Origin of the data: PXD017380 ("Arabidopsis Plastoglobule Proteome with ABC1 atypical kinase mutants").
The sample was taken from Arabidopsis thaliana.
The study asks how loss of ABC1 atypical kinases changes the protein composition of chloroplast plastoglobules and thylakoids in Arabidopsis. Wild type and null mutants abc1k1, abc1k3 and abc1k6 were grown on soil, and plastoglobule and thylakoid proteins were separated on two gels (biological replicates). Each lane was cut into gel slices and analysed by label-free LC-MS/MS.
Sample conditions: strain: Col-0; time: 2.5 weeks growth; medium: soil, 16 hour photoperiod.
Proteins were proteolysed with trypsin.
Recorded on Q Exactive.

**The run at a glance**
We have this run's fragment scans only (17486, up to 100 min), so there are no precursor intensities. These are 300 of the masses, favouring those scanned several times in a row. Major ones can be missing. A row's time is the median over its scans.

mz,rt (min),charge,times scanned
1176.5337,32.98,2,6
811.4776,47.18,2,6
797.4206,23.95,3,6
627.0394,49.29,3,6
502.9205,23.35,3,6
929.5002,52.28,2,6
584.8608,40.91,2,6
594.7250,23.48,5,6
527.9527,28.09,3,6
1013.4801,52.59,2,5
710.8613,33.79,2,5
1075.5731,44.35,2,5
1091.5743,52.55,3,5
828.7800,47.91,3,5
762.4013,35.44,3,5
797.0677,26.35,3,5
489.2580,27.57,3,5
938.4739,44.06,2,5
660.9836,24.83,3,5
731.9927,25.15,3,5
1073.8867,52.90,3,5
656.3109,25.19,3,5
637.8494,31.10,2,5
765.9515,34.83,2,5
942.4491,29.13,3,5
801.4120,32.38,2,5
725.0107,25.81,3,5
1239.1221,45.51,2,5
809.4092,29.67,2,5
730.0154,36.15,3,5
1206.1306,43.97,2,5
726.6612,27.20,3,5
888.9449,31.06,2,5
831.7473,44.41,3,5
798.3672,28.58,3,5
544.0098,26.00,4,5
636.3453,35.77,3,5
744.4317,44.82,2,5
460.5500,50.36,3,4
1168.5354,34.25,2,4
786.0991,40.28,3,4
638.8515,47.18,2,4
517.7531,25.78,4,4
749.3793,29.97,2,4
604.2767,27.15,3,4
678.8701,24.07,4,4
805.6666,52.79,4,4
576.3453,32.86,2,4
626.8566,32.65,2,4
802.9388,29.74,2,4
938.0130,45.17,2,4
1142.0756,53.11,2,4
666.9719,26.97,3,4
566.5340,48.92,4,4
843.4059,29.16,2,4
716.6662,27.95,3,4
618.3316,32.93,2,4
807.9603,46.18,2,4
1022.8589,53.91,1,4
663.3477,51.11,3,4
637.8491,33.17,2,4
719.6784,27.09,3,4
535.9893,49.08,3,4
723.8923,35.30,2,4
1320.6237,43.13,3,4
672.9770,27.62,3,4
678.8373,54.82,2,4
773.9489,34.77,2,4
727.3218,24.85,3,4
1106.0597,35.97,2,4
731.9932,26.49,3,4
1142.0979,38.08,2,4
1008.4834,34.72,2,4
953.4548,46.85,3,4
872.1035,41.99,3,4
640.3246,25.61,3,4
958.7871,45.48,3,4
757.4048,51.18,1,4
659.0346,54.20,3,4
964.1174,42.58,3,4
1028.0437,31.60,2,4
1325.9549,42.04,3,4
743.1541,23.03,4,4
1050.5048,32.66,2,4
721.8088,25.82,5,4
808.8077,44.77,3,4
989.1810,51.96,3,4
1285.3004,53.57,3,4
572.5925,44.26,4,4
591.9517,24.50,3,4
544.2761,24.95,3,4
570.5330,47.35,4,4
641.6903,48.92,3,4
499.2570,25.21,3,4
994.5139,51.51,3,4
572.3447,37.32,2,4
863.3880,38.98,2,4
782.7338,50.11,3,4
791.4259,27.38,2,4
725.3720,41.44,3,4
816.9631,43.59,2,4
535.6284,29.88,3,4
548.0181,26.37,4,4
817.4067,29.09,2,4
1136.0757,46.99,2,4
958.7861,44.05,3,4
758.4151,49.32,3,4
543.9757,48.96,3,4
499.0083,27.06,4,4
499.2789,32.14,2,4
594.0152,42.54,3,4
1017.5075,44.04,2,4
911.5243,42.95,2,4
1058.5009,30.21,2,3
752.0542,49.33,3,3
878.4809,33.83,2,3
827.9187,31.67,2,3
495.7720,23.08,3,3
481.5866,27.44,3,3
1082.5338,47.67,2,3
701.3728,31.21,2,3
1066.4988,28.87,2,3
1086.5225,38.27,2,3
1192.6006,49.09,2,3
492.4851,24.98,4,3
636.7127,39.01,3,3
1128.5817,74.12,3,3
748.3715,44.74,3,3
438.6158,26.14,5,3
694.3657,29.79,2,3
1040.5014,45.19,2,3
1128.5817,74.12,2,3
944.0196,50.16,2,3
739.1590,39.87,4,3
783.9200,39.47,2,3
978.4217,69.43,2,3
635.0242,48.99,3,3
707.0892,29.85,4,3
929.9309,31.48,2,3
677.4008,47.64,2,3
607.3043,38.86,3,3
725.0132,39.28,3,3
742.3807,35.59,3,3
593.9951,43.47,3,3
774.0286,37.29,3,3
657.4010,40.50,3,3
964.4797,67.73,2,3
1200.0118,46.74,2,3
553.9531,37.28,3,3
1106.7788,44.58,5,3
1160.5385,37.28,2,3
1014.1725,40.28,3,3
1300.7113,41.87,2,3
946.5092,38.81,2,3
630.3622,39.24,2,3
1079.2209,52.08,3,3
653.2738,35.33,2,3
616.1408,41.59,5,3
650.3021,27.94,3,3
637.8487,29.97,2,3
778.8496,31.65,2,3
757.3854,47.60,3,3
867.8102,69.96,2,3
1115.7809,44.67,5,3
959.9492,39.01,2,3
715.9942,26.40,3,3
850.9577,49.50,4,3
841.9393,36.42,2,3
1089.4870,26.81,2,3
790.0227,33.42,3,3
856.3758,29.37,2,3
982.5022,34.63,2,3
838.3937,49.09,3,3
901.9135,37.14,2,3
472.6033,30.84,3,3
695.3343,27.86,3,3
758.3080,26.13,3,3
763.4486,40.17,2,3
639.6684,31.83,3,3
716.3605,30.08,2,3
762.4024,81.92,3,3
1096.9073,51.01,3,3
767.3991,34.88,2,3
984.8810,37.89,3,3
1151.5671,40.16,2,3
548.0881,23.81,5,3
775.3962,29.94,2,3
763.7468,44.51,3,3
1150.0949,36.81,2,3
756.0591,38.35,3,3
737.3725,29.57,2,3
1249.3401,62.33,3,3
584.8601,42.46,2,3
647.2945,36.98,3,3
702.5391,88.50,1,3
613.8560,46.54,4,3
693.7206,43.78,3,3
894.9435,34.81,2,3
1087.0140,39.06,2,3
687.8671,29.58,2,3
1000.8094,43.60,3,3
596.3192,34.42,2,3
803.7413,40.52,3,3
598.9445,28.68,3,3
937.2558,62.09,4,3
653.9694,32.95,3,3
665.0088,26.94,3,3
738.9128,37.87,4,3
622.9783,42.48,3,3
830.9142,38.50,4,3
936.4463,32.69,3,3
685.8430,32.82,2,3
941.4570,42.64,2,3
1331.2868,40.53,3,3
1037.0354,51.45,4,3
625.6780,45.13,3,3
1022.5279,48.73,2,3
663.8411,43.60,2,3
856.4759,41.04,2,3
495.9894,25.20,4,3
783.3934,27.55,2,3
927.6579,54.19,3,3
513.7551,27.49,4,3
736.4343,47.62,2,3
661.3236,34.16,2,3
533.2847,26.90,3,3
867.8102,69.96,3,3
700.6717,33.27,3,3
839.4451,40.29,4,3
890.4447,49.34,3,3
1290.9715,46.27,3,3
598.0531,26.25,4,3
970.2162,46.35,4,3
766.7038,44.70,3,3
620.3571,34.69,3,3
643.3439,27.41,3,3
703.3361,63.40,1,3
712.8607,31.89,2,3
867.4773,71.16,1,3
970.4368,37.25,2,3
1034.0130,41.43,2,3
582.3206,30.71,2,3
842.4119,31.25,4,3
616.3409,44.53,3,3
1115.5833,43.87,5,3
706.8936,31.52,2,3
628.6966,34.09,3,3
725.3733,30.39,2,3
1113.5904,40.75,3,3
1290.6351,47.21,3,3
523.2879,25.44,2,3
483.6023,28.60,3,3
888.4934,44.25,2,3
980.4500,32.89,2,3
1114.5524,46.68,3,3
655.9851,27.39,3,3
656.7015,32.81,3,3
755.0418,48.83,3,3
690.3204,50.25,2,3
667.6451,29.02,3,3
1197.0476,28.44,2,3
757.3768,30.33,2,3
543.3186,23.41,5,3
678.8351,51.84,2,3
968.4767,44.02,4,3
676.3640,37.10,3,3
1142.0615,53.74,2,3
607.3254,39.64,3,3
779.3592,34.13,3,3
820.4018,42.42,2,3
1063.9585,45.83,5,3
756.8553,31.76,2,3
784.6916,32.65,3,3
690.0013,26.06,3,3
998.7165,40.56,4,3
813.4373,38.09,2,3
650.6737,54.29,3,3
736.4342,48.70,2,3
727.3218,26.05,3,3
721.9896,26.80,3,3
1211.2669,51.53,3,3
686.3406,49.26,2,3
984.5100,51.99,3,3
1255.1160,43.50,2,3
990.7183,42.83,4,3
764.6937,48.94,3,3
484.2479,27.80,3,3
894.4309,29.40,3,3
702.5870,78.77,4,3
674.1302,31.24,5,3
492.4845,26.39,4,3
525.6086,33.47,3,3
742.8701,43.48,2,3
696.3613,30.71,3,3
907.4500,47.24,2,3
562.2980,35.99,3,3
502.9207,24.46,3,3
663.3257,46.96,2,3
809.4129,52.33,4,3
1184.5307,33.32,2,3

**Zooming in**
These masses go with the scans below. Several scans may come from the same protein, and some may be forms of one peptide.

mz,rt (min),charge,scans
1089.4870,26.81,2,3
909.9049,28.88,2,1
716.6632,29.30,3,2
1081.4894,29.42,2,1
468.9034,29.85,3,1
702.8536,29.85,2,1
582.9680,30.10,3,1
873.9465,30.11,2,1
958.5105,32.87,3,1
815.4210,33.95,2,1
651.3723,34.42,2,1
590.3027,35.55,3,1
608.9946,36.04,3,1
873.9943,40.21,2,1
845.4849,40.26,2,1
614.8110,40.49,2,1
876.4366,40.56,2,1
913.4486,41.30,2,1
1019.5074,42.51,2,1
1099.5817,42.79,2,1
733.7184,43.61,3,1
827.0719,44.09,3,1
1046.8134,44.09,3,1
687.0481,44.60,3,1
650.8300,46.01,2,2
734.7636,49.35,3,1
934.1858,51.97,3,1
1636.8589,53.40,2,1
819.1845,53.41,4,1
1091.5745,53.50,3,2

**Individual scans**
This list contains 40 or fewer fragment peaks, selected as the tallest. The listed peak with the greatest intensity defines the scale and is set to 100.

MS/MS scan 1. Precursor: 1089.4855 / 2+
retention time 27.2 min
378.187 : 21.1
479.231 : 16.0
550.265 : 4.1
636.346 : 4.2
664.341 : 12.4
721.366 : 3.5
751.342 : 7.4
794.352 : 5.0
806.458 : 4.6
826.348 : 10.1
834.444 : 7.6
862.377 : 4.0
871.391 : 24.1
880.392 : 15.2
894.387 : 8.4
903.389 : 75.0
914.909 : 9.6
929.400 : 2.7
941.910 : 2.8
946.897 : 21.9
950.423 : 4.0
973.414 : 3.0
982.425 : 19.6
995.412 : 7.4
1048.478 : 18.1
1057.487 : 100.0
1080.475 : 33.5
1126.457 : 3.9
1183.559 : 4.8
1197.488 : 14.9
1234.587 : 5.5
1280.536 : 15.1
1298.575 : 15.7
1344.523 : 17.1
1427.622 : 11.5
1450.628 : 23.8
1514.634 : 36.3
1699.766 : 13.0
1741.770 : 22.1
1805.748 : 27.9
Shortlist:
  TIASPGHGIM(ox)AMDESNATC(pam)GK | favoured, 70%
Source protein: Fructose-bisphosphate aldolase 1, chloroplastic (FBA1, Q9SJU4), if the peptide is right
Peak annotations: 378.187 -> y_3, 479.231 -> y_4, 550.265 -> y_5, 636.346 -> a_7, 664.341 -> b_7, 721.366 -> b_8, 751.342 -> y_7, 794.352 -> y_15-CH4SO^2+, 806.458 -> a_9, 826.348 -> y_15^2+, 834.444 -> b_9, 862.377 -> y_8-H2O, 871.391 -> y_17-CH4SO^2+, 880.392 -> y_8, 894.387 -> y_17-H2O^2+, 903.389 -> y_17^2+, 946.897 -> y_18^2+, 950.423 -> y_19-CH4SO^2+, 973.414 -> y_19-H2O^2+, 982.425 -> y_19^2+, 995.412 -> y_9, 1057.487 -> prec-CH4SO^2+, 1080.475 -> prec-H2O^2+, 1126.457 -> y_10, 1183.559 -> b_12, 1197.488 -> y_11, 1234.587 -> b_13-CH4SO, 1298.575 -> b_13, 1344.523 -> y_12, 1427.622 -> b_14, 1450.628 -> y_14-CH4SO, 1514.634 -> b_15, 1699.766 -> b_17, 1741.770 -> y_17-CH4SO, 1805.748 -> y_17

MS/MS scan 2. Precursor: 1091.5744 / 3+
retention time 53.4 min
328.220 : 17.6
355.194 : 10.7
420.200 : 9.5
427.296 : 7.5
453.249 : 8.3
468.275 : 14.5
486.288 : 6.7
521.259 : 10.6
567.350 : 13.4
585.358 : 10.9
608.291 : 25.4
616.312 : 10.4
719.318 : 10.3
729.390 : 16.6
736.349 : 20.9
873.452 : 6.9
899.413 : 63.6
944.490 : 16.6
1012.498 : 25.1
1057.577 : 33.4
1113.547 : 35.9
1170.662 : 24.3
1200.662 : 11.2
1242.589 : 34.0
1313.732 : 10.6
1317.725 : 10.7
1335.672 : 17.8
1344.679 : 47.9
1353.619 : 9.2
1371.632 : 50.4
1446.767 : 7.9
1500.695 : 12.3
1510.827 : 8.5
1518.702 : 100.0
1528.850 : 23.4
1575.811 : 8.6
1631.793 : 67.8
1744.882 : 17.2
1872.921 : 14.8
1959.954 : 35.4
Shortlist:
  TLLVSAPGLGQYISGAILFEETLYQSTTDGK | secure, 99%
Source protein: Fructose-bisphosphate aldolase 1, chloroplastic (FBA1, Q9SJU4)
Peak annotations: 328.220 -> b_3, 427.296 -> b_4, 453.249 -> internal-PGLGQ, 521.259 -> y_5, 567.350 -> b_6-H2O, 585.358 -> b_6, 608.291 -> y_6, 616.312 -> internal-PGLGQY, 719.318 -> y_7-NH3, 736.349 -> y_7, 899.413 -> y_8, 1012.498 -> y_9, 1113.547 -> y_10, 1200.662 -> b_12, 1242.589 -> y_11, 1313.732 -> b_13, 1335.672 -> y_25-H2O^2+, 1344.679 -> y_25^2+, 1353.619 -> y_12-H2O, 1371.632 -> y_12, 1500.695 -> y_13-H2O, 1510.827 -> b_16-H2O, 1518.702 -> y_13, 1528.850 -> b_16, 1631.793 -> y_14, 1744.882 -> y_15, 1872.921 -> y_17, 1959.954 -> y_18

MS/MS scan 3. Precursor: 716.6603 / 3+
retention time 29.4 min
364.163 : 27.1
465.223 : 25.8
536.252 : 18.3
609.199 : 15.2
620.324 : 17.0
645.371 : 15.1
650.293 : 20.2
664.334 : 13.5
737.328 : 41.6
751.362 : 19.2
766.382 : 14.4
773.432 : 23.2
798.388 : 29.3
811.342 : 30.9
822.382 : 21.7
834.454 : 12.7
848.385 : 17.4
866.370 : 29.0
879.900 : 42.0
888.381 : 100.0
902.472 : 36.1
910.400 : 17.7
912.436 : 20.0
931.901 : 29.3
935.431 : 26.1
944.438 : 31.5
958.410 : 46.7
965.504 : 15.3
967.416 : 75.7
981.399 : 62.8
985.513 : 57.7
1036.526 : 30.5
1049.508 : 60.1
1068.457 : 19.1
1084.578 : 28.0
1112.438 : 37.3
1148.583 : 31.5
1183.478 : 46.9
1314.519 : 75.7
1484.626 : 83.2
Shortlist:
  TIASPGHGIMAMDESNATC(cam)GK | secure, 99%
Source protein: Fructose-bisphosphate aldolase 1, chloroplastic (FBA1, Q9SJU4)
Peak annotations: 364.163 -> y_3, 536.252 -> y_5, 650.293 -> y_6, 737.328 -> y_7, 811.342 -> y_15^2+, 834.454 -> b_9, 866.370 -> y_8, 888.381 -> y_17^2+, 931.901 -> y_18^2+, 958.410 -> y_19-H2O^2+, 967.416 -> y_19^2+, 981.399 -> y_9, 1036.526 -> b_11, 1112.438 -> y_10, 1183.478 -> y_11, 1314.519 -> y_12, 1484.626 -> y_14

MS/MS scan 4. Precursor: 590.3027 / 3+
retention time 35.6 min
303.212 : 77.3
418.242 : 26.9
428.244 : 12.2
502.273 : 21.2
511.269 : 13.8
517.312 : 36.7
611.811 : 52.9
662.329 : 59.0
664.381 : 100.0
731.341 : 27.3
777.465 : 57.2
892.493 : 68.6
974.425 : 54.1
Shortlist:
  QGLFTSDQDLFVDKR | secure, 99%
Source protein: Peroxidase 12 (PER12, Q96520)
Peak annotations: 303.212 -> y_2, 418.242 -> y_3, 517.312 -> y_4, 611.811 -> y_10^2+, 662.329 -> y_11^2+, 664.381 -> y_5, 731.341 -> b_7-H2O, 777.465 -> y_6, 892.493 -> y_7, 974.425 -> b_9-H2O

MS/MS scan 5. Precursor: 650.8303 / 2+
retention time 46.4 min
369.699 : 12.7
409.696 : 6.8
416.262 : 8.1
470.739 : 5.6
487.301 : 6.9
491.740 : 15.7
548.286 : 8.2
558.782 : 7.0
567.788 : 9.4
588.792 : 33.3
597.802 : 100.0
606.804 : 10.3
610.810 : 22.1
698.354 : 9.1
Shortlist:
  (pyro)-QQMQAMLAIQR | uncertain, 60%
Source protein: Protein LNK2 (LNK2, F4JCX9), if the peptide is right
Peak annotations: 416.262 -> y_3, 487.301 -> y_4

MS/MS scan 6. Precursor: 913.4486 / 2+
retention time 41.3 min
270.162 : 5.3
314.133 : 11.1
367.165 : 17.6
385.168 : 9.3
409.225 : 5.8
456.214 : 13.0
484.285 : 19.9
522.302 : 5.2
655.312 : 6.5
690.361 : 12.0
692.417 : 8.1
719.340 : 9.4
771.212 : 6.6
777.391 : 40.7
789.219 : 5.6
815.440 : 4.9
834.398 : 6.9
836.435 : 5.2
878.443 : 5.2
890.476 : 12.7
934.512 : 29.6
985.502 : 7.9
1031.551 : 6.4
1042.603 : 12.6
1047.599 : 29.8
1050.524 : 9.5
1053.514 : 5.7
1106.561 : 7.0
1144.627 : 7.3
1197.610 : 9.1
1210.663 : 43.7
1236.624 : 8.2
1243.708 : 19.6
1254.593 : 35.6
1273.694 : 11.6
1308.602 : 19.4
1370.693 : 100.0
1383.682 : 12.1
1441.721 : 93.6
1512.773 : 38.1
Shortlist:
  DPTAAC(cam)YLNQGLLFSR | secure, 99%
Source protein: Carboxyl-terminal-processing peptidase 2, chloroplastic (CTPA2, O23614)
Peak annotations: 314.133 -> b_3, 367.165 -> b_4-H2O, 385.168 -> b_4, 409.225 -> y_3, 456.214 -> b_5, 522.302 -> y_4, 692.417 -> y_6, 934.512 -> y_8, 1047.599 -> y_9, 1210.663 -> y_10, 1370.693 -> y_11, 1441.721 -> y_12, 1512.773 -> y_13

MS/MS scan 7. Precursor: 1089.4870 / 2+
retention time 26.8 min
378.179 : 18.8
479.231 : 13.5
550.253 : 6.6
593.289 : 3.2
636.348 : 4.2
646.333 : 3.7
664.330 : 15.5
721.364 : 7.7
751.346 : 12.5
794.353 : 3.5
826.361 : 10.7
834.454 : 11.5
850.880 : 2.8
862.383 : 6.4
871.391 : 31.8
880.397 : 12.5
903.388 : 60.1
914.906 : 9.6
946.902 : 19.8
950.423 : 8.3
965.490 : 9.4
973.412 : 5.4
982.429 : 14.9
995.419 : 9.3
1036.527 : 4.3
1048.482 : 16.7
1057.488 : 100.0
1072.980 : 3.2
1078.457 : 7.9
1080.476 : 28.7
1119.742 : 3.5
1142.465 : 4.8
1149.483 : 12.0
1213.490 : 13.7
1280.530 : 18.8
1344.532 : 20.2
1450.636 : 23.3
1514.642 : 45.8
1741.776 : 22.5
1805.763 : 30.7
Compared with scan 3, the neutral mass is about 30.00 Da heavier. Shared peaks include scan 3's b_9 and b_11. Shifted by that mass, divided by the ion's charge: scan 3's y_11 to 1213.490, y_12 to 1344.532, y_15^2+ to 826.361, y_17^2+ to 903.388, y_18^2+ to 946.902.
Shortlist:
  TIASPGHGIMAM(ox)DESNATC(pam)GK | favoured, 70%
Source protein: Fructose-bisphosphate aldolase 1, chloroplastic (FBA1, Q9SJU4), if the peptide is right
Peak annotations: 378.179 -> y_3, 479.231 -> y_4, 593.289 -> internal-PGHGIM, 636.348 -> a_7, 646.333 -> b_7-H2O, 664.330 -> b_7, 721.364 -> b_8, 751.346 -> y_7, 794.353 -> y_15-CH4SO^2+, 826.361 -> y_15^2+, 834.454 -> b_9, 862.383 -> y_8-H2O, 871.391 -> y_17-CH4SO^2+, 880.397 -> y_8, 903.388 -> y_17^2+, 914.906 -> y_18-CH4SO^2+, 946.902 -> y_18^2+, 950.423 -> y_19-CH4SO^2+, 965.490 -> b_10, 973.412 -> y_19-H2O^2+, 982.429 -> y_19^2+, 995.419 -> y_9, 1036.527 -> b_11, 1057.488 -> prec-CH4SO^2+, 1078.457 -> y_10-CH4SO, 1080.476 -> prec-H2O^2+, 1142.465 -> y_10, 1213.490 -> y_11, 1280.530 -> y_12-CH4SO, 1344.532 -> y_12, 1450.636 -> y_14-CH4SO, 1514.642 -> b_15, 1741.776 -> y_17-CH4SO, 1805.763 -> y_17

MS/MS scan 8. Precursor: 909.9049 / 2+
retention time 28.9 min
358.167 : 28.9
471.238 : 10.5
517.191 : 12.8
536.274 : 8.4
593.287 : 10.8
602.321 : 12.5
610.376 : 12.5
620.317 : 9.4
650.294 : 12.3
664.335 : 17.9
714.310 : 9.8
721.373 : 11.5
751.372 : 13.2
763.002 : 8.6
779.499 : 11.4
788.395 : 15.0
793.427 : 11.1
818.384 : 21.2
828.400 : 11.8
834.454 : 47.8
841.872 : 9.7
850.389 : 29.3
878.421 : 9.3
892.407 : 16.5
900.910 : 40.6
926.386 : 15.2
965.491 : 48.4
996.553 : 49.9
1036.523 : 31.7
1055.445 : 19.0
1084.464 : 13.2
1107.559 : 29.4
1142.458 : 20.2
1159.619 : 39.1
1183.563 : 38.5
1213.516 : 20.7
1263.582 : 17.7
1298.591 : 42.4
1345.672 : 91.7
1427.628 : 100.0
Shortlist:
  TIASPGHGIMAM(ox)DESNAT | secure, 98%
Source protein: Fructose-bisphosphate aldolase 1, chloroplastic (FBA1, Q9SJU4)
Peak annotations: 593.287 -> internal-PGHGIM, 664.335 -> b_7, 714.310 -> b_14^2+, 721.373 -> b_8, 834.454 -> b_9, 841.872 -> b_17-NH3^2+, 850.389 -> b_17^2+, 900.910 -> prec-H2O^2+, 965.491 -> b_10, 1036.523 -> b_11, 1183.563 -> b_12, 1298.591 -> b_13, 1427.628 -> b_14

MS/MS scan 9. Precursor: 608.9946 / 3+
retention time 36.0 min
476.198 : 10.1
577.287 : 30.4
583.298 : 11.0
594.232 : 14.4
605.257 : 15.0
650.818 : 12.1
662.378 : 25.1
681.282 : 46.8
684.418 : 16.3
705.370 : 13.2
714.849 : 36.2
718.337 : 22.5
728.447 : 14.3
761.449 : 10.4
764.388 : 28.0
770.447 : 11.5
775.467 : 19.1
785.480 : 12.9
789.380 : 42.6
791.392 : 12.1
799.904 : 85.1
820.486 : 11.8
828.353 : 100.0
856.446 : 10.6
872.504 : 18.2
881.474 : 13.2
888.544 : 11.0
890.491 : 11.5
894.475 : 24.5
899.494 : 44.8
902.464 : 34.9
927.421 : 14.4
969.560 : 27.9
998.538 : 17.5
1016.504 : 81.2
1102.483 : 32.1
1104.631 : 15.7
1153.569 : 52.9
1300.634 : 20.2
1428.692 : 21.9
Shortlist:
  LIAVGAFHNLALEEDGR | secure, 99%
Source protein: RCC1-like domain-containing protein (At3g02510, A0A654F3G4)
Peak annotations: 577.287 -> y_10^2+, 605.257 -> y_5, 650.818 -> y_11^2+, 714.849 -> y_13^2+, 718.337 -> y_6, 764.388 -> y_14^2+, 789.380 -> y_7, 791.392 -> y_15-NH3^2+, 799.904 -> y_15^2+, 856.446 -> y_16^2+, 902.464 -> y_8, 1016.504 -> y_9, 1153.569 -> y_10, 1300.634 -> y_11, 1428.692 -> y_13

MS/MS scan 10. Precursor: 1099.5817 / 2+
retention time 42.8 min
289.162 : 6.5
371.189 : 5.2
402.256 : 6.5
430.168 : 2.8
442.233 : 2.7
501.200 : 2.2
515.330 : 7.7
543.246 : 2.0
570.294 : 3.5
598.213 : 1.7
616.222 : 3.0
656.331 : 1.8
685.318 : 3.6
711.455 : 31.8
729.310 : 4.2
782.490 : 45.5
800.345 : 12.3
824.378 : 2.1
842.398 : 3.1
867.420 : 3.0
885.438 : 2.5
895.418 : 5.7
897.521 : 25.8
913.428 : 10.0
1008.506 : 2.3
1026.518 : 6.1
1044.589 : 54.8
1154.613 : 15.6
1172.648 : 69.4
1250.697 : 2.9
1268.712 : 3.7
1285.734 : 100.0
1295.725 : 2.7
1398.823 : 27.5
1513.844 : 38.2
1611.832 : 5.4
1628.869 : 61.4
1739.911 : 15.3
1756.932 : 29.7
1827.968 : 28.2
Shortlist:
  ALGEAQDDILQFDAPVLINR | secure, 99%
Source protein: Lipoxygenase 2, chloroplastic (LOX2, P38418)
Peak annotations: 289.162 -> y_2, 371.189 -> b_4, 442.233 -> b_5, 515.330 -> y_4, 570.294 -> b_6, 685.318 -> b_7, 711.455 -> y_6, 782.490 -> y_7, 800.345 -> b_8, 885.438 -> a_9, 895.418 -> b_9-H2O, 897.521 -> y_8, 913.428 -> b_9, 1008.506 -> b_10-H2O, 1026.518 -> b_10, 1044.589 -> y_9, 1172.648 -> y_10, 1268.712 -> y_11-NH3, 1285.734 -> y_11, 1398.823 -> y_12, 1513.844 -> y_13, 1611.832 -> y_14-NH3, 1628.869 -> y_14, 1739.911 -> y_15-NH3, 1756.932 -> y_15, 1827.968 -> y_16

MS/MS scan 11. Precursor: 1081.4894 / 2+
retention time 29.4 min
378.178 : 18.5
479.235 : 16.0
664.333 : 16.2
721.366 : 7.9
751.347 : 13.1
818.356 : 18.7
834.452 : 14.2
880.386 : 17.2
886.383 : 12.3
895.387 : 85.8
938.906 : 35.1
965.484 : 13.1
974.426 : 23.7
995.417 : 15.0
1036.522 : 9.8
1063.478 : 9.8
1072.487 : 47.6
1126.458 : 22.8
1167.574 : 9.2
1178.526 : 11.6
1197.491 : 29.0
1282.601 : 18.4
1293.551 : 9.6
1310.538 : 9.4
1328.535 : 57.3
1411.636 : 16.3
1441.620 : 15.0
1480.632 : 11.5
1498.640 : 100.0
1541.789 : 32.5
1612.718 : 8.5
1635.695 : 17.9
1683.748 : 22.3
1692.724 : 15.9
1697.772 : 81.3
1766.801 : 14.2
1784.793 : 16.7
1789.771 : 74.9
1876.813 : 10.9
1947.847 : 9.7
Relative to scan 3, this peptide measures about 14.01 Da heavier. Recurring here: that scan's b_9 and b_11. Shifted by that mass: that scan's y_3 to 378.178, y_7 to 751.347, y_8 to 880.386, y_9 to 995.417, y_10 to 1126.458.
Shortlist:
  TIASPGHGIMAMDESNATC(pam)GK | favoured, 75%
Source protein: Fructose-bisphosphate aldolase 1, chloroplastic (FBA1, Q9SJU4), if the peptide is right
Peak annotations: 378.178 -> y_3, 479.235 -> y_4, 664.333 -> b_7, 721.366 -> b_8, 751.347 -> y_7, 818.356 -> y_15^2+, 834.452 -> b_9, 880.386 -> y_8, 886.383 -> y_17-H2O^2+, 895.387 -> y_17^2+, 938.906 -> y_18^2+, 965.484 -> b_10, 974.426 -> y_19^2+, 995.417 -> y_9, 1036.522 -> b_11, 1072.487 -> prec-H2O^2+, 1126.458 -> y_10, 1167.574 -> b_12, 1197.491 -> y_11, 1282.601 -> b_13, 1310.538 -> y_12-H2O, 1328.535 -> y_12, 1411.636 -> b_14, 1441.620 -> y_13, 1612.718 -> b_16, 1635.695 -> y_15, 1683.748 -> b_17, 1692.724 -> y_16, 1766.801 -> b_18-H2O, 1784.793 -> b_18, 1789.771 -> y_17, 1876.813 -> y_18, 1947.847 -> y_19

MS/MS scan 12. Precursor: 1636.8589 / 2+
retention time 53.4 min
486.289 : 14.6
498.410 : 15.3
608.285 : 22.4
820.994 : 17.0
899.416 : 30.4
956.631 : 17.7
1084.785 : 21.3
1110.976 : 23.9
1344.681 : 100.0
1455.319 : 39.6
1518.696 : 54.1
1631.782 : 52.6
The same neutral mass as scan 2, in a different charge state and at about the same time. Recurring here: that scan's y_6, y_8, y_13, y_14 and y_25^2+.
Shortlist:
  TLLVSAPGLGQYISGAILFEETLYQSTTDGK | uncertain, 60%
Source protein: Fructose-bisphosphate aldolase 1, chloroplastic (FBA1, Q9SJU4), if the peptide is right
Peak annotations: 608.285 -> y_6, 899.416 -> y_8, 1344.681 -> y_25^2+, 1518.696 -> y_13, 1631.782 -> y_14

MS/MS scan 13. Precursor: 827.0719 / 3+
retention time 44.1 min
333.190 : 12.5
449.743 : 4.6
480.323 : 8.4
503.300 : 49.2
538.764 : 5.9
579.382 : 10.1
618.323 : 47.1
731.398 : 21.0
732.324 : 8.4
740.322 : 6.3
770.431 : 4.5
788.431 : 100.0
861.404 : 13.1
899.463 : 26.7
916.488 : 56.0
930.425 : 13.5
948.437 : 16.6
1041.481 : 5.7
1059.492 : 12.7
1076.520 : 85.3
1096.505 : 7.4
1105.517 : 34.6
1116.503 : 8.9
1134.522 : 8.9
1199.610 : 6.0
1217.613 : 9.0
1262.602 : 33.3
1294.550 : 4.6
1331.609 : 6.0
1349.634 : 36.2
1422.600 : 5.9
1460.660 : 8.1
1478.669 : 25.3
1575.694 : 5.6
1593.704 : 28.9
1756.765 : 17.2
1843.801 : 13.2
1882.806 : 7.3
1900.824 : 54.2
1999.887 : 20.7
Shortlist:
  GLVPLVGSYDESWC(cam)QGLDGLASR | secure, 99%
Source protein: Fructose-bisphosphate aldolase 1, chloroplastic (FBA1, Q9SJU4)
Peak annotations: 333.190 -> y_3, 449.743 -> y_9-H2O^2+, 480.323 -> b_5, 503.300 -> y_5, 538.764 -> y_10^2+, 618.323 -> y_6, 788.431 -> y_8, 899.463 -> y_9-NH3, 916.488 -> y_9, 1059.492 -> y_10-NH3, 1076.520 -> y_10, 1096.505 -> y_20-H2O^2+, 1105.517 -> y_20^2+, 1199.610 -> b_12-H2O, 1217.613 -> b_12, 1262.602 -> y_11, 1349.634 -> y_12, 1460.660 -> y_13-H2O, 1478.669 -> y_13, 1575.694 -> y_14-H2O, 1593.704 -> y_14, 1756.765 -> y_15, 1843.801 -> y_16, 1882.806 -> y_17-H2O, 1900.824 -> y_17, 1999.887 -> y_18

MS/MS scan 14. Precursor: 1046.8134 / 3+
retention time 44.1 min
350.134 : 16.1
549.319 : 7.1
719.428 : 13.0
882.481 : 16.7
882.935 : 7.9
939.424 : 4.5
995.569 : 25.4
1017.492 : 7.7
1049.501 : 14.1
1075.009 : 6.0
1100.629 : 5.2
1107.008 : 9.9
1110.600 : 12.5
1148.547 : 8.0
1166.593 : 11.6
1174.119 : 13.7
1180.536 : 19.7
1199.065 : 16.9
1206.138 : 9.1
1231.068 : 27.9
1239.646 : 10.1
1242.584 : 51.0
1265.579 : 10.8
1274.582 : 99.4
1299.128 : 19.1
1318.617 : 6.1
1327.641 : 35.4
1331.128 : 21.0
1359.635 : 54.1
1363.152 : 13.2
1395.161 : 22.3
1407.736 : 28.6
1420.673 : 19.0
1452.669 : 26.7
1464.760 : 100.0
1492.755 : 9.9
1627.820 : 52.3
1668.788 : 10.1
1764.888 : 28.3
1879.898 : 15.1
Shortlist:
  YADAGLSTFDM(ox)ADHYGPAEDLYGIFINR | secure, 99%
Source protein: hypothetical protein (AT9943_LOCUS7852, A0A7G2EEC1)
Peak annotations: 350.134 -> b_3, 549.319 -> y_4, 719.428 -> y_6, 882.481 -> y_7, 882.935 -> y_15^2+, 995.569 -> y_8, 1017.492 -> y_18-CH4SO^2+, 1049.501 -> y_18^2+, 1075.009 -> y_19-CH4SO^2+, 1107.008 -> y_19^2+, 1110.600 -> y_9, 1148.547 -> y_20-CH4SO^2+, 1180.536 -> y_20^2+, 1199.065 -> y_21-CH4SO^2+, 1231.068 -> y_21^2+, 1239.646 -> y_10, 1242.584 -> y_22-CH4SO^2+, 1265.579 -> y_22-H2O^2+, 1274.582 -> y_22^2+, 1299.128 -> y_23-CH4SO^2+, 1327.641 -> y_24-CH4SO^2+, 1331.128 -> y_23^2+, 1359.635 -> y_24^2+, 1363.152 -> y_25-CH4SO^2+, 1395.161 -> y_25^2+, 1407.736 -> y_12, 1420.673 -> y_26-CH4SO^2+, 1452.669 -> y_26^2+, 1464.760 -> y_13, 1627.820 -> y_14, 1764.888 -> y_15, 1879.898 -> y_16

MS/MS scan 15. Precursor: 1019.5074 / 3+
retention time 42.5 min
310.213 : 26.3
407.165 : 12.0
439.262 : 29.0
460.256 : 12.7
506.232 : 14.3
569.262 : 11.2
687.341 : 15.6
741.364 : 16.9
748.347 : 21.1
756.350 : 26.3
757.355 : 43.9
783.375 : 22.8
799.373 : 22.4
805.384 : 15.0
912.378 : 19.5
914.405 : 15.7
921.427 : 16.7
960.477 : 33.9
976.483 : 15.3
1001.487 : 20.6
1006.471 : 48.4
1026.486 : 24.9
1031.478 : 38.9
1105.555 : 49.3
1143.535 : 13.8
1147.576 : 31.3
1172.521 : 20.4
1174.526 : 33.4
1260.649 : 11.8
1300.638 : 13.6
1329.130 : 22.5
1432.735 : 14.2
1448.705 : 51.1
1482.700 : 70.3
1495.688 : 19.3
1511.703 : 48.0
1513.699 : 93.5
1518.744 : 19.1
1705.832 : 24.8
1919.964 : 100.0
Shortlist:
  YAAISQDSGLVPIVEPEIM(ox)LDGEH(ox)GIDR | outside chance, 35%
Source protein: Fructose-bisphosphate aldolase 1, chloroplastic (FBA1, Q9SJU4), if the peptide is right
Peak annotations: 310.213 -> internal-LVP, 460.256 -> y_4, 748.347 -> y_13-H2O^2+, 757.355 -> y_13^2+, 799.373 -> y_7, 914.405 -> y_8, 976.483 -> y_17^2+, 1006.471 -> b_10, 1105.555 -> b_11, 1174.526 -> y_10, 1495.688 -> y_13-H2O, 1513.699 -> y_13

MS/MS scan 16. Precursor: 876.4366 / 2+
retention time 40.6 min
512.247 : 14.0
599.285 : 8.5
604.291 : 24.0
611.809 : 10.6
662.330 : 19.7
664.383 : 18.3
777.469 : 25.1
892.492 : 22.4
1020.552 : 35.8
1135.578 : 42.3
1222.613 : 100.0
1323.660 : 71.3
Compared with scan 4, the neutral mass is about 17.03 Da lighter. Shared peaks include scan 4's y_5, y_6, y_7, y_10^2+ and y_11^2+.
Shortlist:
  (pyro)-QGLFTSDQDLFVDKR | secure, 99%
Source protein: Peroxidase 12 (PER12, Q96520)
Peak annotations: 599.285 -> b_6-H2O, 611.809 -> y_10^2+, 662.330 -> y_11^2+, 664.383 -> y_5, 777.469 -> y_6, 892.492 -> y_7, 1020.552 -> y_8, 1135.578 -> y_9, 1222.613 -> y_10, 1323.660 -> y_11

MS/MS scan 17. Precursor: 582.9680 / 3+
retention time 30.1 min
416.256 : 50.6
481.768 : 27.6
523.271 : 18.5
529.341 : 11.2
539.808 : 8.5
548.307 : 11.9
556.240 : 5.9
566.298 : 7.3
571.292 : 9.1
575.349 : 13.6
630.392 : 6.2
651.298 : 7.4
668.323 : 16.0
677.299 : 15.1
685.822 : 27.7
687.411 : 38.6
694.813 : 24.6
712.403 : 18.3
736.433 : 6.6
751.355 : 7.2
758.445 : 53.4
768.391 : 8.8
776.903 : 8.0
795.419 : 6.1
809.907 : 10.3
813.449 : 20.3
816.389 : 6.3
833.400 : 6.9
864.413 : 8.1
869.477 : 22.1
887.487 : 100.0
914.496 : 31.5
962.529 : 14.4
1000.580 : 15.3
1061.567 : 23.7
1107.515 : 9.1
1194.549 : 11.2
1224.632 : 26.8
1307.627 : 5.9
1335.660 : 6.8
Shortlist:
  GHSLQYFTTHTDLVK | secure, 99%
Source protein: Dihydropyrimidine dehydrogenase (NADP(+)), chloroplastic (PYD1, Q9LVI9)
Peak annotations: 523.271 -> b_5, 575.349 -> y_5, 668.323 -> b_6-H2O, 685.822 -> b_12-H2O^2+, 694.813 -> b_12^2+, 712.403 -> y_6, 751.355 -> b_13^2+, 768.391 -> y_13-NH3^2+, 776.903 -> y_13^2+, 813.449 -> y_7, 833.400 -> b_7, 914.496 -> y_8, 1061.567 -> y_9, 1224.632 -> y_10, 1335.660 -> y_11-NH3
Likely also present: YLEAGTLPTAK (2+, m/z 582.32): 529.341 -> y_5, 687.411 -> y_7, 758.445 -> y_8, 887.487 -> y_9

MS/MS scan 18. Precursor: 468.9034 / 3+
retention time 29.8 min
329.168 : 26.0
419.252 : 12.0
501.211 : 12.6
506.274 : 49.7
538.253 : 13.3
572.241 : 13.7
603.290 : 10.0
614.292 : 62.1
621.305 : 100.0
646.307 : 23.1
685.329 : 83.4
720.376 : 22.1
Shortlist:
  IDRNDAVDSMLR | probable, 90%
Source protein: hypothetical protein (AT9943_LOCUS7852, A0A7G2EEC1)
Peak annotations: 501.211 -> internal-DRND, 506.274 -> y_4, 603.290 -> y_5-H2O, 614.292 -> b_5, 621.305 -> y_5, 646.307 -> y_11^2+, 685.329 -> b_6, 720.376 -> y_6

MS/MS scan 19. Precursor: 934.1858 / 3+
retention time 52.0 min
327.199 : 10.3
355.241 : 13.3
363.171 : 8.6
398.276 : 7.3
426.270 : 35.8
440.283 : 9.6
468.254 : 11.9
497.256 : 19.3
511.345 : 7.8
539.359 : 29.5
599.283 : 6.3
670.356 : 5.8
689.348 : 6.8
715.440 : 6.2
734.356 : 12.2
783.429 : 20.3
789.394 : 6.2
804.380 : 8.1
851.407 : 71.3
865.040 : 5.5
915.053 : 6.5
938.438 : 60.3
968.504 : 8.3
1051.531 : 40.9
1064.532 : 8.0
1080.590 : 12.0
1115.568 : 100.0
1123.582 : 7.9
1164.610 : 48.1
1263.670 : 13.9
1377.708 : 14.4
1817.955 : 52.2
Shortlist:
  AVLAALPSIFPQIESVLLSPQEPFPH | probable, 90%
Source protein: Lipoxygenase 2, chloroplastic (LOX2, P38418)
Peak annotations: 355.241 -> b_4, 398.276 -> a_5, 426.270 -> b_5, 497.256 -> y_4, 539.359 -> b_6, 599.283 -> internal-PQEPF, 670.356 -> internal-PSIFPQ, 851.407 -> y_7, 938.438 -> y_8, 1051.531 -> y_9, 1164.610 -> y_10, 1263.670 -> y_11, 1817.955 -> y_16

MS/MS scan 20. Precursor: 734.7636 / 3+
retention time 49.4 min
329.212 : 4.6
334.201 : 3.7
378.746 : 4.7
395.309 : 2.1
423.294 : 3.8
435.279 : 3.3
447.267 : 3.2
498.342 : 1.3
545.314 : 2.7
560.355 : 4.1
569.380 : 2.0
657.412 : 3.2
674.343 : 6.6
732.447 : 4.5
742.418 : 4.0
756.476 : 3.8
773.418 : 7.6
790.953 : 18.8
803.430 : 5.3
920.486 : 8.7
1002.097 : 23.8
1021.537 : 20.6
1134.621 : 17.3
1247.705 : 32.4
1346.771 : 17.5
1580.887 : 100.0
Shortlist:
  AQPVLLPHVLLTFVEQLER | secure, 99%
Source protein: Argininosuccinate lyase, chloroplastic (At5g10920, Q9LEU8)
Peak annotations: 545.314 -> y_4, 560.355 -> internal-PHVLL, 657.412 -> internal-PVLLPH, 674.343 -> y_5, 742.418 -> y_12^2+, 773.418 -> y_6, 790.953 -> y_13^2+, 920.486 -> y_7, 1002.097 -> y_17^2+, 1021.537 -> y_8, 1134.621 -> y_9, 1247.705 -> y_10, 1346.771 -> y_11, 1580.887 -> y_13

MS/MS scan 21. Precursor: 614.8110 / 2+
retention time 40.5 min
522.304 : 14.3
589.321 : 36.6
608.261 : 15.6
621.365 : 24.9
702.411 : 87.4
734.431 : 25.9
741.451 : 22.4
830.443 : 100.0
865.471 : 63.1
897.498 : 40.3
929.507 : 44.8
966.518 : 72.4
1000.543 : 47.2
Shortlist:
  DFTYIDDIVK | probable, 90%
Source protein: UDP-glucuronate 4-epimerase 6 (GAE6, Q9LIS3) (or a close relative)
Peak annotations: 589.321 -> y_5, 702.411 -> y_6, 865.471 -> y_7, 966.518 -> y_8

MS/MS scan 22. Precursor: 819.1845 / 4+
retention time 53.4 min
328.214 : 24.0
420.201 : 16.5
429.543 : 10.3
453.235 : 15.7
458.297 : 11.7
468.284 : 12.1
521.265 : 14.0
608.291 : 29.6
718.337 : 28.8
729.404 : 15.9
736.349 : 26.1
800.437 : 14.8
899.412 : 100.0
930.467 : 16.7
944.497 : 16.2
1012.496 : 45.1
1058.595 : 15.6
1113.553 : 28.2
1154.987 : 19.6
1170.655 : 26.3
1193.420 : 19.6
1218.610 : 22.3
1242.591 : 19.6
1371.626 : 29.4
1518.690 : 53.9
Shortlist:
  TLLVSAPGLGQYISGAILFEETLYQSTTDGK selected as M+1 | probable, 90%
Source protein: Fructose-bisphosphate aldolase 1, chloroplastic (FBA1, Q9SJU4)
Peak annotations: 420.201 -> y_4, 521.265 -> y_5, 608.291 -> y_6, 718.337 -> y_7-H2O, 736.349 -> y_7, 899.412 -> y_8, 1012.496 -> y_9, 1113.553 -> y_10, 1242.591 -> y_11, 1371.626 -> y_12, 1518.690 -> y_13

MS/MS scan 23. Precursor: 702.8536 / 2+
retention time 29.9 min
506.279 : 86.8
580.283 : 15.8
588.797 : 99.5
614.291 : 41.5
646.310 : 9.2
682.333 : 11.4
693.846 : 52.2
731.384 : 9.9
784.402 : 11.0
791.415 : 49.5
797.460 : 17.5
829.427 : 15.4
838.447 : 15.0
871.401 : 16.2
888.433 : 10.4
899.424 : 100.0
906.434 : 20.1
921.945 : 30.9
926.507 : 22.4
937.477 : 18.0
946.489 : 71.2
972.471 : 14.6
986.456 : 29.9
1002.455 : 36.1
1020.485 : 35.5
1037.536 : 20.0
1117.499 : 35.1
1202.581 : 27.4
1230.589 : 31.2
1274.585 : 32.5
Same neutral mass as scan 18, in a different charge state and at about the same time. The peaks in common include scan 18's b_5, y_4 and y_11^2+.
Shortlist:
  IDRNDAVDSMLR | secure, 99%
Source protein: hypothetical protein (AT9943_LOCUS7852, A0A7G2EEC1)
Peak annotations: 506.279 -> y_4, 580.283 -> y_10-NH3^2+, 588.797 -> y_10^2+, 614.291 -> b_5, 646.310 -> y_11^2+, 693.846 -> prec-H2O^2+, 784.402 -> b_7, 791.415 -> y_7, 888.433 -> y_8-H2O, 899.424 -> b_8, 906.434 -> y_8, 986.456 -> b_9, 1002.455 -> y_9-H2O, 1020.485 -> y_9, 1117.499 -> b_10, 1230.589 -> b_11, 1274.585 -> y_11-NH3

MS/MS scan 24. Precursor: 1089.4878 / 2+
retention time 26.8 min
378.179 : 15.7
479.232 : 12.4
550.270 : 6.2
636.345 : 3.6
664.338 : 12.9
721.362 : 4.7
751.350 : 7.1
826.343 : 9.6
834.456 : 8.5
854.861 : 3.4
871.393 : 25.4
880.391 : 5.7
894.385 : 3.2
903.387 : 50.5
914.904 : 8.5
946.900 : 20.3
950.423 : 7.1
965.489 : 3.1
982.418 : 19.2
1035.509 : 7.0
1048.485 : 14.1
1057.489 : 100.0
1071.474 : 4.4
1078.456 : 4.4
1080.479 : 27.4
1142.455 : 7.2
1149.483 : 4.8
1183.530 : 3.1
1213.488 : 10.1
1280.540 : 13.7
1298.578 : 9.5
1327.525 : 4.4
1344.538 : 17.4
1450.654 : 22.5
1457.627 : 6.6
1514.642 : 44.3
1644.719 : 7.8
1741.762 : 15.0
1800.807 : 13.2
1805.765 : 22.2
Relative to scan 3, this peptide measures about 30.00 Da heavier. Shared peaks include scan 3's b_9. Shifted by that mass, divided by the ion's charge: that scan's y_10 to 1142.455, y_11 to 1213.488, y_12 to 1344.538, y_15^2+ to 826.343, y_17^2+ to 903.387.
Shortlist:
  TIASPGHGIMAM(ox)DESNATC(pam)GK | favoured, 75%
Source protein: Fructose-bisphosphate aldolase 1, chloroplastic (FBA1, Q9SJU4), if the peptide is right
Peak annotations: 378.179 -> y_3, 479.232 -> y_4, 550.270 -> y_5, 636.345 -> a_7, 664.338 -> b_7, 721.362 -> b_8, 751.350 -> y_7, 826.343 -> y_15^2+, 834.456 -> b_9, 854.861 -> y_16^2+, 871.393 -> y_17-CH4SO^2+, 880.391 -> y_8, 894.385 -> y_17-H2O^2+, 903.387 -> y_17^2+, 914.904 -> y_18-CH4SO^2+, 946.900 -> y_18^2+, 950.423 -> y_19-CH4SO^2+, 965.489 -> b_10, 982.418 -> y_19^2+, 1057.489 -> prec-CH4SO^2+, 1078.456 -> y_10-CH4SO, 1080.479 -> prec-H2O^2+, 1142.455 -> y_10, 1149.483 -> y_11-CH4SO, 1213.488 -> y_11, 1298.578 -> b_13, 1344.538 -> y_12, 1457.627 -> y_13, 1514.642 -> b_15, 1644.719 -> y_16-CH4SO, 1741.762 -> y_17-CH4SO, 1800.807 -> b_18, 1805.765 -> y_17

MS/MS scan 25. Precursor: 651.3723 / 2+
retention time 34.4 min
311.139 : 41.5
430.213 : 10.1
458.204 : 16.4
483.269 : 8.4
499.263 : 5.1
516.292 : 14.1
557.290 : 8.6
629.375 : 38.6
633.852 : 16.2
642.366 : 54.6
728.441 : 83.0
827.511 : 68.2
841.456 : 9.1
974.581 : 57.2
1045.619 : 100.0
Shortlist:
  QQAFVVINNLR | secure, 99%
Source protein: Peroxidase 12 (PER12, Q96520)
Peak annotations: 311.139 -> b_3-NH3, 458.204 -> b_4-NH3, 499.263 -> y_4-NH3, 516.292 -> y_4, 629.375 -> y_5, 642.366 -> prec-H2O^2+, 728.441 -> y_6, 827.511 -> y_7, 974.581 -> y_8, 1045.619 -> y_9

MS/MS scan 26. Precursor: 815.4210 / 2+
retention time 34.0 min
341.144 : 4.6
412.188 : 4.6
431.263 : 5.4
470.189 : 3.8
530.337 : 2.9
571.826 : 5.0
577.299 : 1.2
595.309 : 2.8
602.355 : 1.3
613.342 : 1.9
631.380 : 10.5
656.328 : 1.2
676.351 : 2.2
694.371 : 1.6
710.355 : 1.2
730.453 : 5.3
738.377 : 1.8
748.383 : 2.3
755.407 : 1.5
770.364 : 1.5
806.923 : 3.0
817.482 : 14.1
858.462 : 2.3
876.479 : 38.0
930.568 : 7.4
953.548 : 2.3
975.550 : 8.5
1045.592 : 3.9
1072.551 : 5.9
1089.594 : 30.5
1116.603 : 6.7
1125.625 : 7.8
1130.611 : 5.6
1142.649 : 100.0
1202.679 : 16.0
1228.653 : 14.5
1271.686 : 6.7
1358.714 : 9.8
Shortlist:
  AAESEPDLSVTVNGLK | secure, 99%
Source protein: Dihydropyrimidine dehydrogenase (NADP(+)), chloroplastic (PYD1, Q9LVI9)
Peak annotations: 341.144 -> b_4-H2O, 431.263 -> y_4, 470.189 -> b_5-H2O, 530.337 -> y_5, 571.826 -> y_11^2+, 631.380 -> y_6, 730.453 -> y_7, 817.482 -> y_8, 930.568 -> y_9, 1045.592 -> y_10, 1125.625 -> y_11-NH3, 1142.649 -> y_11, 1271.686 -> y_12, 1358.714 -> y_13

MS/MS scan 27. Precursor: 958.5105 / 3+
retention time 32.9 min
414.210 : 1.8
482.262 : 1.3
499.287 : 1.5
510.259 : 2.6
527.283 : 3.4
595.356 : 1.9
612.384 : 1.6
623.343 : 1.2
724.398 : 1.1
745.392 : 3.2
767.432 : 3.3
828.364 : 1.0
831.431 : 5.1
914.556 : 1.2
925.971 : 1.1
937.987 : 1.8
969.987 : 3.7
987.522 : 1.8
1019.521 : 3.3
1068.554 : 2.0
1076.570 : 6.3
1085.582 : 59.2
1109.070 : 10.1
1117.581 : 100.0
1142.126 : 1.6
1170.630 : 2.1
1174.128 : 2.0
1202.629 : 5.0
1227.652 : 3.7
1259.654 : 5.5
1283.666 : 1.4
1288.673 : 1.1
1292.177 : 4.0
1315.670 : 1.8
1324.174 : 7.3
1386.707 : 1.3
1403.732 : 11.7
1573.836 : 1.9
Shortlist:
  ILENGIPVVSNQVQHSIVDM(ox)RPQQR | probable, 90%
Source protein: hypothetical protein (AT9943_LOCUS7852, A0A7G2EEC1)
Peak annotations: 414.210 -> y_3-NH3, 499.287 -> a_5, 510.259 -> b_5-NH3, 527.283 -> b_5, 623.343 -> b_6-NH3, 767.432 -> y_6-CH4SO, 831.431 -> y_6, 937.987 -> y_16-CH4SO^2+, 969.987 -> y_16^2+, 987.522 -> y_17-CH4SO^2+, 1019.521 -> y_17^2+, 1085.582 -> y_19-CH4SO^2+, 1109.070 -> y_19-NH3^2+, 1117.581 -> y_19^2+, 1142.126 -> y_20-CH4SO^2+, 1170.630 -> y_21-CH4SO^2+, 1174.128 -> y_20^2+, 1202.629 -> y_21^2+, 1227.652 -> y_22-CH4SO^2+, 1259.654 -> y_22^2+, 1292.177 -> y_23-CH4SO^2+, 1315.670 -> y_23-NH3^2+, 1324.174 -> y_23^2+

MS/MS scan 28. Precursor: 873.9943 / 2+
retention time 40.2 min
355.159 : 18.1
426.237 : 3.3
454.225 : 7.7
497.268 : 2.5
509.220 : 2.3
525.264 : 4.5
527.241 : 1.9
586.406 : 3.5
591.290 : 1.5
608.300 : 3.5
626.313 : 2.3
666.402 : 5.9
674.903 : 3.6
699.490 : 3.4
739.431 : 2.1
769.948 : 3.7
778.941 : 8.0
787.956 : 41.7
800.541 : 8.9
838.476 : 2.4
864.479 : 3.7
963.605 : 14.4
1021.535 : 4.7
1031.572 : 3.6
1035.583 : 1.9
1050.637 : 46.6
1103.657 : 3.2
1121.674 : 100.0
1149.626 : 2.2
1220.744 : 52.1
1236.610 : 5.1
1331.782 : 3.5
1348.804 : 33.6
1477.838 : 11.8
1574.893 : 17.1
Shortlist:
  ATPEQVASYTLK(cam)LLR | favoured, 70%
Source protein: Fructose-bisphosphate aldolase 1, chloroplastic (FBA1, Q9SJU4), if the peptide is right
Peak annotations: 586.406 -> y_4, 608.300 -> b_6-H2O, 626.313 -> b_6, 674.903 -> y_11^2+, 699.490 -> y_5, 739.431 -> y_12^2+, 778.941 -> y_13-H2O^2+, 787.956 -> y_13^2+, 800.541 -> y_6, 838.476 -> y_14^2+, 963.605 -> y_7, 1050.637 -> y_8, 1103.657 -> y_9-H2O, 1121.674 -> y_9, 1220.744 -> y_10, 1331.782 -> y_11-NH3, 1348.804 -> y_11, 1477.838 -> y_12, 1574.893 -> y_13

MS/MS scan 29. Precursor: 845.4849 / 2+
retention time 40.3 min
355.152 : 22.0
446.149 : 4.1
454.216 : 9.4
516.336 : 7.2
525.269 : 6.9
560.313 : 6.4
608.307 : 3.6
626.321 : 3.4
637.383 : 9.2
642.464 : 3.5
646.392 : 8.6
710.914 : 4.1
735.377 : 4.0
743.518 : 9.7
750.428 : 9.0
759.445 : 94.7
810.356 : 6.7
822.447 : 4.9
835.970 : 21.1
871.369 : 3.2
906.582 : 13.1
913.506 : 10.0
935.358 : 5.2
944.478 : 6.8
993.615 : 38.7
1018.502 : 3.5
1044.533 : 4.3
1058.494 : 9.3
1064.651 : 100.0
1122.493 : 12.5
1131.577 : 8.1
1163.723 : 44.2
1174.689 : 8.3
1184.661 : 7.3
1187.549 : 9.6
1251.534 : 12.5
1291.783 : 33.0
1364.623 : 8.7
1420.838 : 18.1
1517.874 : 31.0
Shortlist:
  ATPEQVASYTLKLLR | secure, 99%
Source protein: Fructose-bisphosphate aldolase 1, chloroplastic (FBA1, Q9SJU4)
Peak annotations: 525.269 -> internal-PEQVA, 608.307 -> b_6-H2O, 626.321 -> b_6, 637.383 -> y_11-H2O^2+, 642.464 -> y_5, 646.392 -> y_11^2+, 710.914 -> y_12^2+, 743.518 -> y_6, 750.428 -> y_13-H2O^2+, 759.445 -> y_13^2+, 906.582 -> y_7, 993.615 -> y_8, 1064.651 -> y_9, 1163.723 -> y_10, 1291.783 -> y_11, 1420.838 -> y_12, 1517.874 -> y_13

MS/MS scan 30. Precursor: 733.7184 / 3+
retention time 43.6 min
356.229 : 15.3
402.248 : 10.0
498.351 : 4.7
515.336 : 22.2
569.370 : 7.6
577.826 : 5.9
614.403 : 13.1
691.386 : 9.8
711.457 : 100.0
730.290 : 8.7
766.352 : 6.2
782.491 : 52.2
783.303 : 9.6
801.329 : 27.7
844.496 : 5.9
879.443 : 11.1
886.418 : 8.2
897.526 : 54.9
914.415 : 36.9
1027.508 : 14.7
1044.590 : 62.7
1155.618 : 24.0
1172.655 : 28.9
Against scan 10, the neutral mass is about 0.98 Da heavier. Shared peaks include that scan's y_4, y_6, y_7, y_8, y_9 and y_10. Moved by the same mass: that scan's b_8 to 801.329, b_9 to 914.415, b_10 to 1027.508.
Shortlist:
  ALGEAQ(deam)DDILQFDAPVLINR | probable, 85%
Source protein: Lipoxygenase 2, chloroplastic (LOX2, P38418)
Peak annotations: 356.229 -> y_6^2+, 402.248 -> y_3, 515.336 -> y_4, 577.826 -> y_10-H2O^2+, 614.403 -> y_5, 711.457 -> y_6, 782.491 -> y_7, 801.329 -> b_8, 886.418 -> a_9, 897.526 -> y_8, 914.415 -> b_9, 1027.508 -> b_10, 1044.590 -> y_9, 1155.618 -> y_10-NH3, 1172.655 -> y_10

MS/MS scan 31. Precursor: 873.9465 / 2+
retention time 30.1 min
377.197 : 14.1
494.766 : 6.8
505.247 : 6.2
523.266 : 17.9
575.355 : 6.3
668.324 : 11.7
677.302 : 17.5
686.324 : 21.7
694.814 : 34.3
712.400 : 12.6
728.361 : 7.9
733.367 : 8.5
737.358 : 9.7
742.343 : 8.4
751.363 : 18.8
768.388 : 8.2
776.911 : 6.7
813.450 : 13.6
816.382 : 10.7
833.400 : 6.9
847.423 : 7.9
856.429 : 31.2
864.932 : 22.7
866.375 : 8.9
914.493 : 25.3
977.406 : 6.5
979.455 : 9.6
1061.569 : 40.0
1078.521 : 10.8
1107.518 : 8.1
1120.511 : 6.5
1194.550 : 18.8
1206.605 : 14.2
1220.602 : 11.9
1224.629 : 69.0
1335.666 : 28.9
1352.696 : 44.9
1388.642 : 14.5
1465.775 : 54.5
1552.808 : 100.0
The same neutral mass as scan 17, in a different charge state and at about the same time. The peaks in common include scan 17's b_12^2+, b_13^2+, y_6, y_7, y_8, y_9, y_10 and y_13^2+.
Shortlist:
  GHSLQYFTTHTDLVK | secure, 99%
Source protein: Dihydropyrimidine dehydrogenase (NADP(+)), chloroplastic (PYD1, Q9LVI9)
Peak annotations: 377.197 -> b_4-H2O, 505.247 -> b_5-H2O, 523.266 -> b_5, 668.324 -> b_6-H2O, 686.324 -> b_6, 694.814 -> b_12^2+, 712.400 -> y_6, 742.343 -> b_13-H2O^2+, 751.363 -> b_13^2+, 768.388 -> y_13-NH3^2+, 776.911 -> y_13^2+, 813.450 -> y_7, 816.382 -> b_7-NH3, 833.400 -> b_7, 864.932 -> prec-H2O^2+, 914.493 -> y_8, 1061.569 -> y_9, 1206.605 -> y_10-H2O, 1224.629 -> y_10, 1335.666 -> y_11-NH3, 1352.696 -> y_11, 1388.642 -> b_12, 1465.775 -> y_12, 1552.808 -> y_13

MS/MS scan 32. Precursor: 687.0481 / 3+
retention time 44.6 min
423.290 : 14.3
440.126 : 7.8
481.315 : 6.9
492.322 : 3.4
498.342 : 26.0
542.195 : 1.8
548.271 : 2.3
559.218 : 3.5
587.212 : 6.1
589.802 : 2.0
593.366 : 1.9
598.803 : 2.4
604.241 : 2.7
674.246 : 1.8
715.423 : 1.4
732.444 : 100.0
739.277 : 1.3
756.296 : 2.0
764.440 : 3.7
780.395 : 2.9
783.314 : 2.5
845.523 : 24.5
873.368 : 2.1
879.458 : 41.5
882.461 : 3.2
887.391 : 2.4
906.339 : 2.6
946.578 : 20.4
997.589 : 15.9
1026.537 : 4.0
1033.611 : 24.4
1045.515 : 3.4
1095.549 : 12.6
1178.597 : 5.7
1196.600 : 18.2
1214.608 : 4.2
Shortlist:
  APLVVAAIQTLGNMGESLFK | uncertain, 60%
Source protein: Brefeldin A-inhibited guanine nucleotide-exchange protein 3 (BIG3, Q9LPC5), if the peptide is right
Peak annotations: 548.271 -> y_10^2+, 589.802 -> y_11-H2O^2+, 598.803 -> y_11^2+, 845.523 -> b_9-H2O, 946.578 -> b_10-H2O, 1095.549 -> y_10, 1178.597 -> y_11-H2O, 1196.600 -> y_11

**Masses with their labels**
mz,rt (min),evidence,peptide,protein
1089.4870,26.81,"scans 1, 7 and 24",TIASPGHGIMAM(ox)DESNATC(pam)GK (uncertain),"FBA1, if the peptide is right"
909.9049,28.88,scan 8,TIASPGHGIMAM(ox)DESNAT,FBA1
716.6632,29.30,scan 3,TIASPGHGIMAMDESNATC(cam)GK,FBA1
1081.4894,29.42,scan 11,TIASPGHGIMAMDESNATC(pam)GK (uncertain),"FBA1, if the peptide is right"
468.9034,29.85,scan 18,IDRNDAVDSMLR,hypothetical protein (A0A7G2EEC1)
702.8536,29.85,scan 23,IDRNDAVDSMLR,hypothetical protein (A0A7G2EEC1)
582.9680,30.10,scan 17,GHSLQYFTTHTDLVK,PYD1
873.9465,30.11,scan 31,GHSLQYFTTHTDLVK,PYD1
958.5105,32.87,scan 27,ILENGIPVVSNQVQHSIVDM(ox)RPQQR,hypothetical protein (A0A7G2EEC1)
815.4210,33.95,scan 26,AAESEPDLSVTVNGLK,PYD1
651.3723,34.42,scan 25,QQAFVVINNLR,PER12
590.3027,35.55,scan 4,QGLFTSDQDLFVDKR,PER12
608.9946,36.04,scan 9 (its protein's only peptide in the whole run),LIAVGAFHNLALEEDGR,RCC1-like domain-containing protein (A0A654F3G4) (rests on one peptide)
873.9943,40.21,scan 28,ATPEQVASYTLK(cam)LLR (uncertain),"FBA1, if the peptide is right"
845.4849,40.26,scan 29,ATPEQVASYTLKLLR,FBA1
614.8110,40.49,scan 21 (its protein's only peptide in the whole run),DFTYIDDIVK,GAE6 (or a close relative) (rests on one peptide)
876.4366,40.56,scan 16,(pyro)-QGLFTSDQDLFVDKR,PER12
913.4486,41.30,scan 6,DPTAAC(cam)YLNQGLLFSR,CTPA2
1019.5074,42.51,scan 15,YAAISQDSGLVPIVEPEIM(ox)LDGEH(ox)GIDR (only a guess),"FBA1, if the peptide is right"
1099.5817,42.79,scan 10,ALGEAQDDILQFDAPVLINR,LOX2
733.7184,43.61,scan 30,ALGEAQ(deam)DDILQFDAPVLINR,LOX2
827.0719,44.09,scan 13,GLVPLVGSYDESWC(cam)QGLDGLASR,FBA1
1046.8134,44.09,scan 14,YADAGLSTFDM(ox)ADHYGPAEDLYGIFINR,hypothetical protein (A0A7G2EEC1)
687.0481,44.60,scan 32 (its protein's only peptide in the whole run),APLVVAAIQTLGNMGESLFK (uncertain),"BIG3, if the peptide is right (rests on one peptide)"
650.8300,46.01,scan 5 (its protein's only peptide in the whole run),(pyro)-QQMQAMLAIQR (uncertain),"LNK2, if the peptide is right (rests on one peptide)"
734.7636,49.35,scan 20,AQPVLLPHVLLTFVEQLER,At5g10920
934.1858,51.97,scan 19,AVLAALPSIFPQIESVLLSPQEPFPH,LOX2
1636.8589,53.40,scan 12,TLLVSAPGLGQYISGAILFEETLYQSTTDGK (uncertain),"FBA1, if the peptide is right"
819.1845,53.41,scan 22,TLLVSAPGLGQYISGAILFEETLYQSTTDGK selected as M+1,FBA1
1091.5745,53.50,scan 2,TLLVSAPGLGQYISGAILFEETLYQSTTDGK,FBA1

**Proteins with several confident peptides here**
- Scans 2, 3, 8, 13, 22 and 29: 5 peptides of Fructose-bisphosphate aldolase 1, chloroplastic (FBA1, Q9SJU4). These scans cover residues 62-82, 101-131, 151-173 and 282-296 of its 399 residues. Scans 1, 7, 11, 12, 15, 24 and 28 may belong here too.
- Scans 4, 16 and 25: 2 peptides of Peroxidase 12 (PER12, Q96520). These scans cover residues 117-127 and 278-292 of its 358 residues.
- Scans 10, 19 and 30: 2 peptides of Lipoxygenase 2, chloroplastic (LOX2, P38418). These scans cover residues 315-340 and 370-389 of its 896 residues.
- Scans 14, 18, 23 and 27: 3 peptides of hypothetical protein (AT9943_LOCUS7852, A0A7G2EEC1). These scans cover residues 75-114 and 208-232 of its 2252 residues.
- Scans 17, 26 and 31: 2 peptides of Dihydropyrimidine dehydrogenase (NADP(+)), chloroplastic (PYD1, Q9LVI9). These scans cover residues 45-60 and 375-389 of its 426 residues.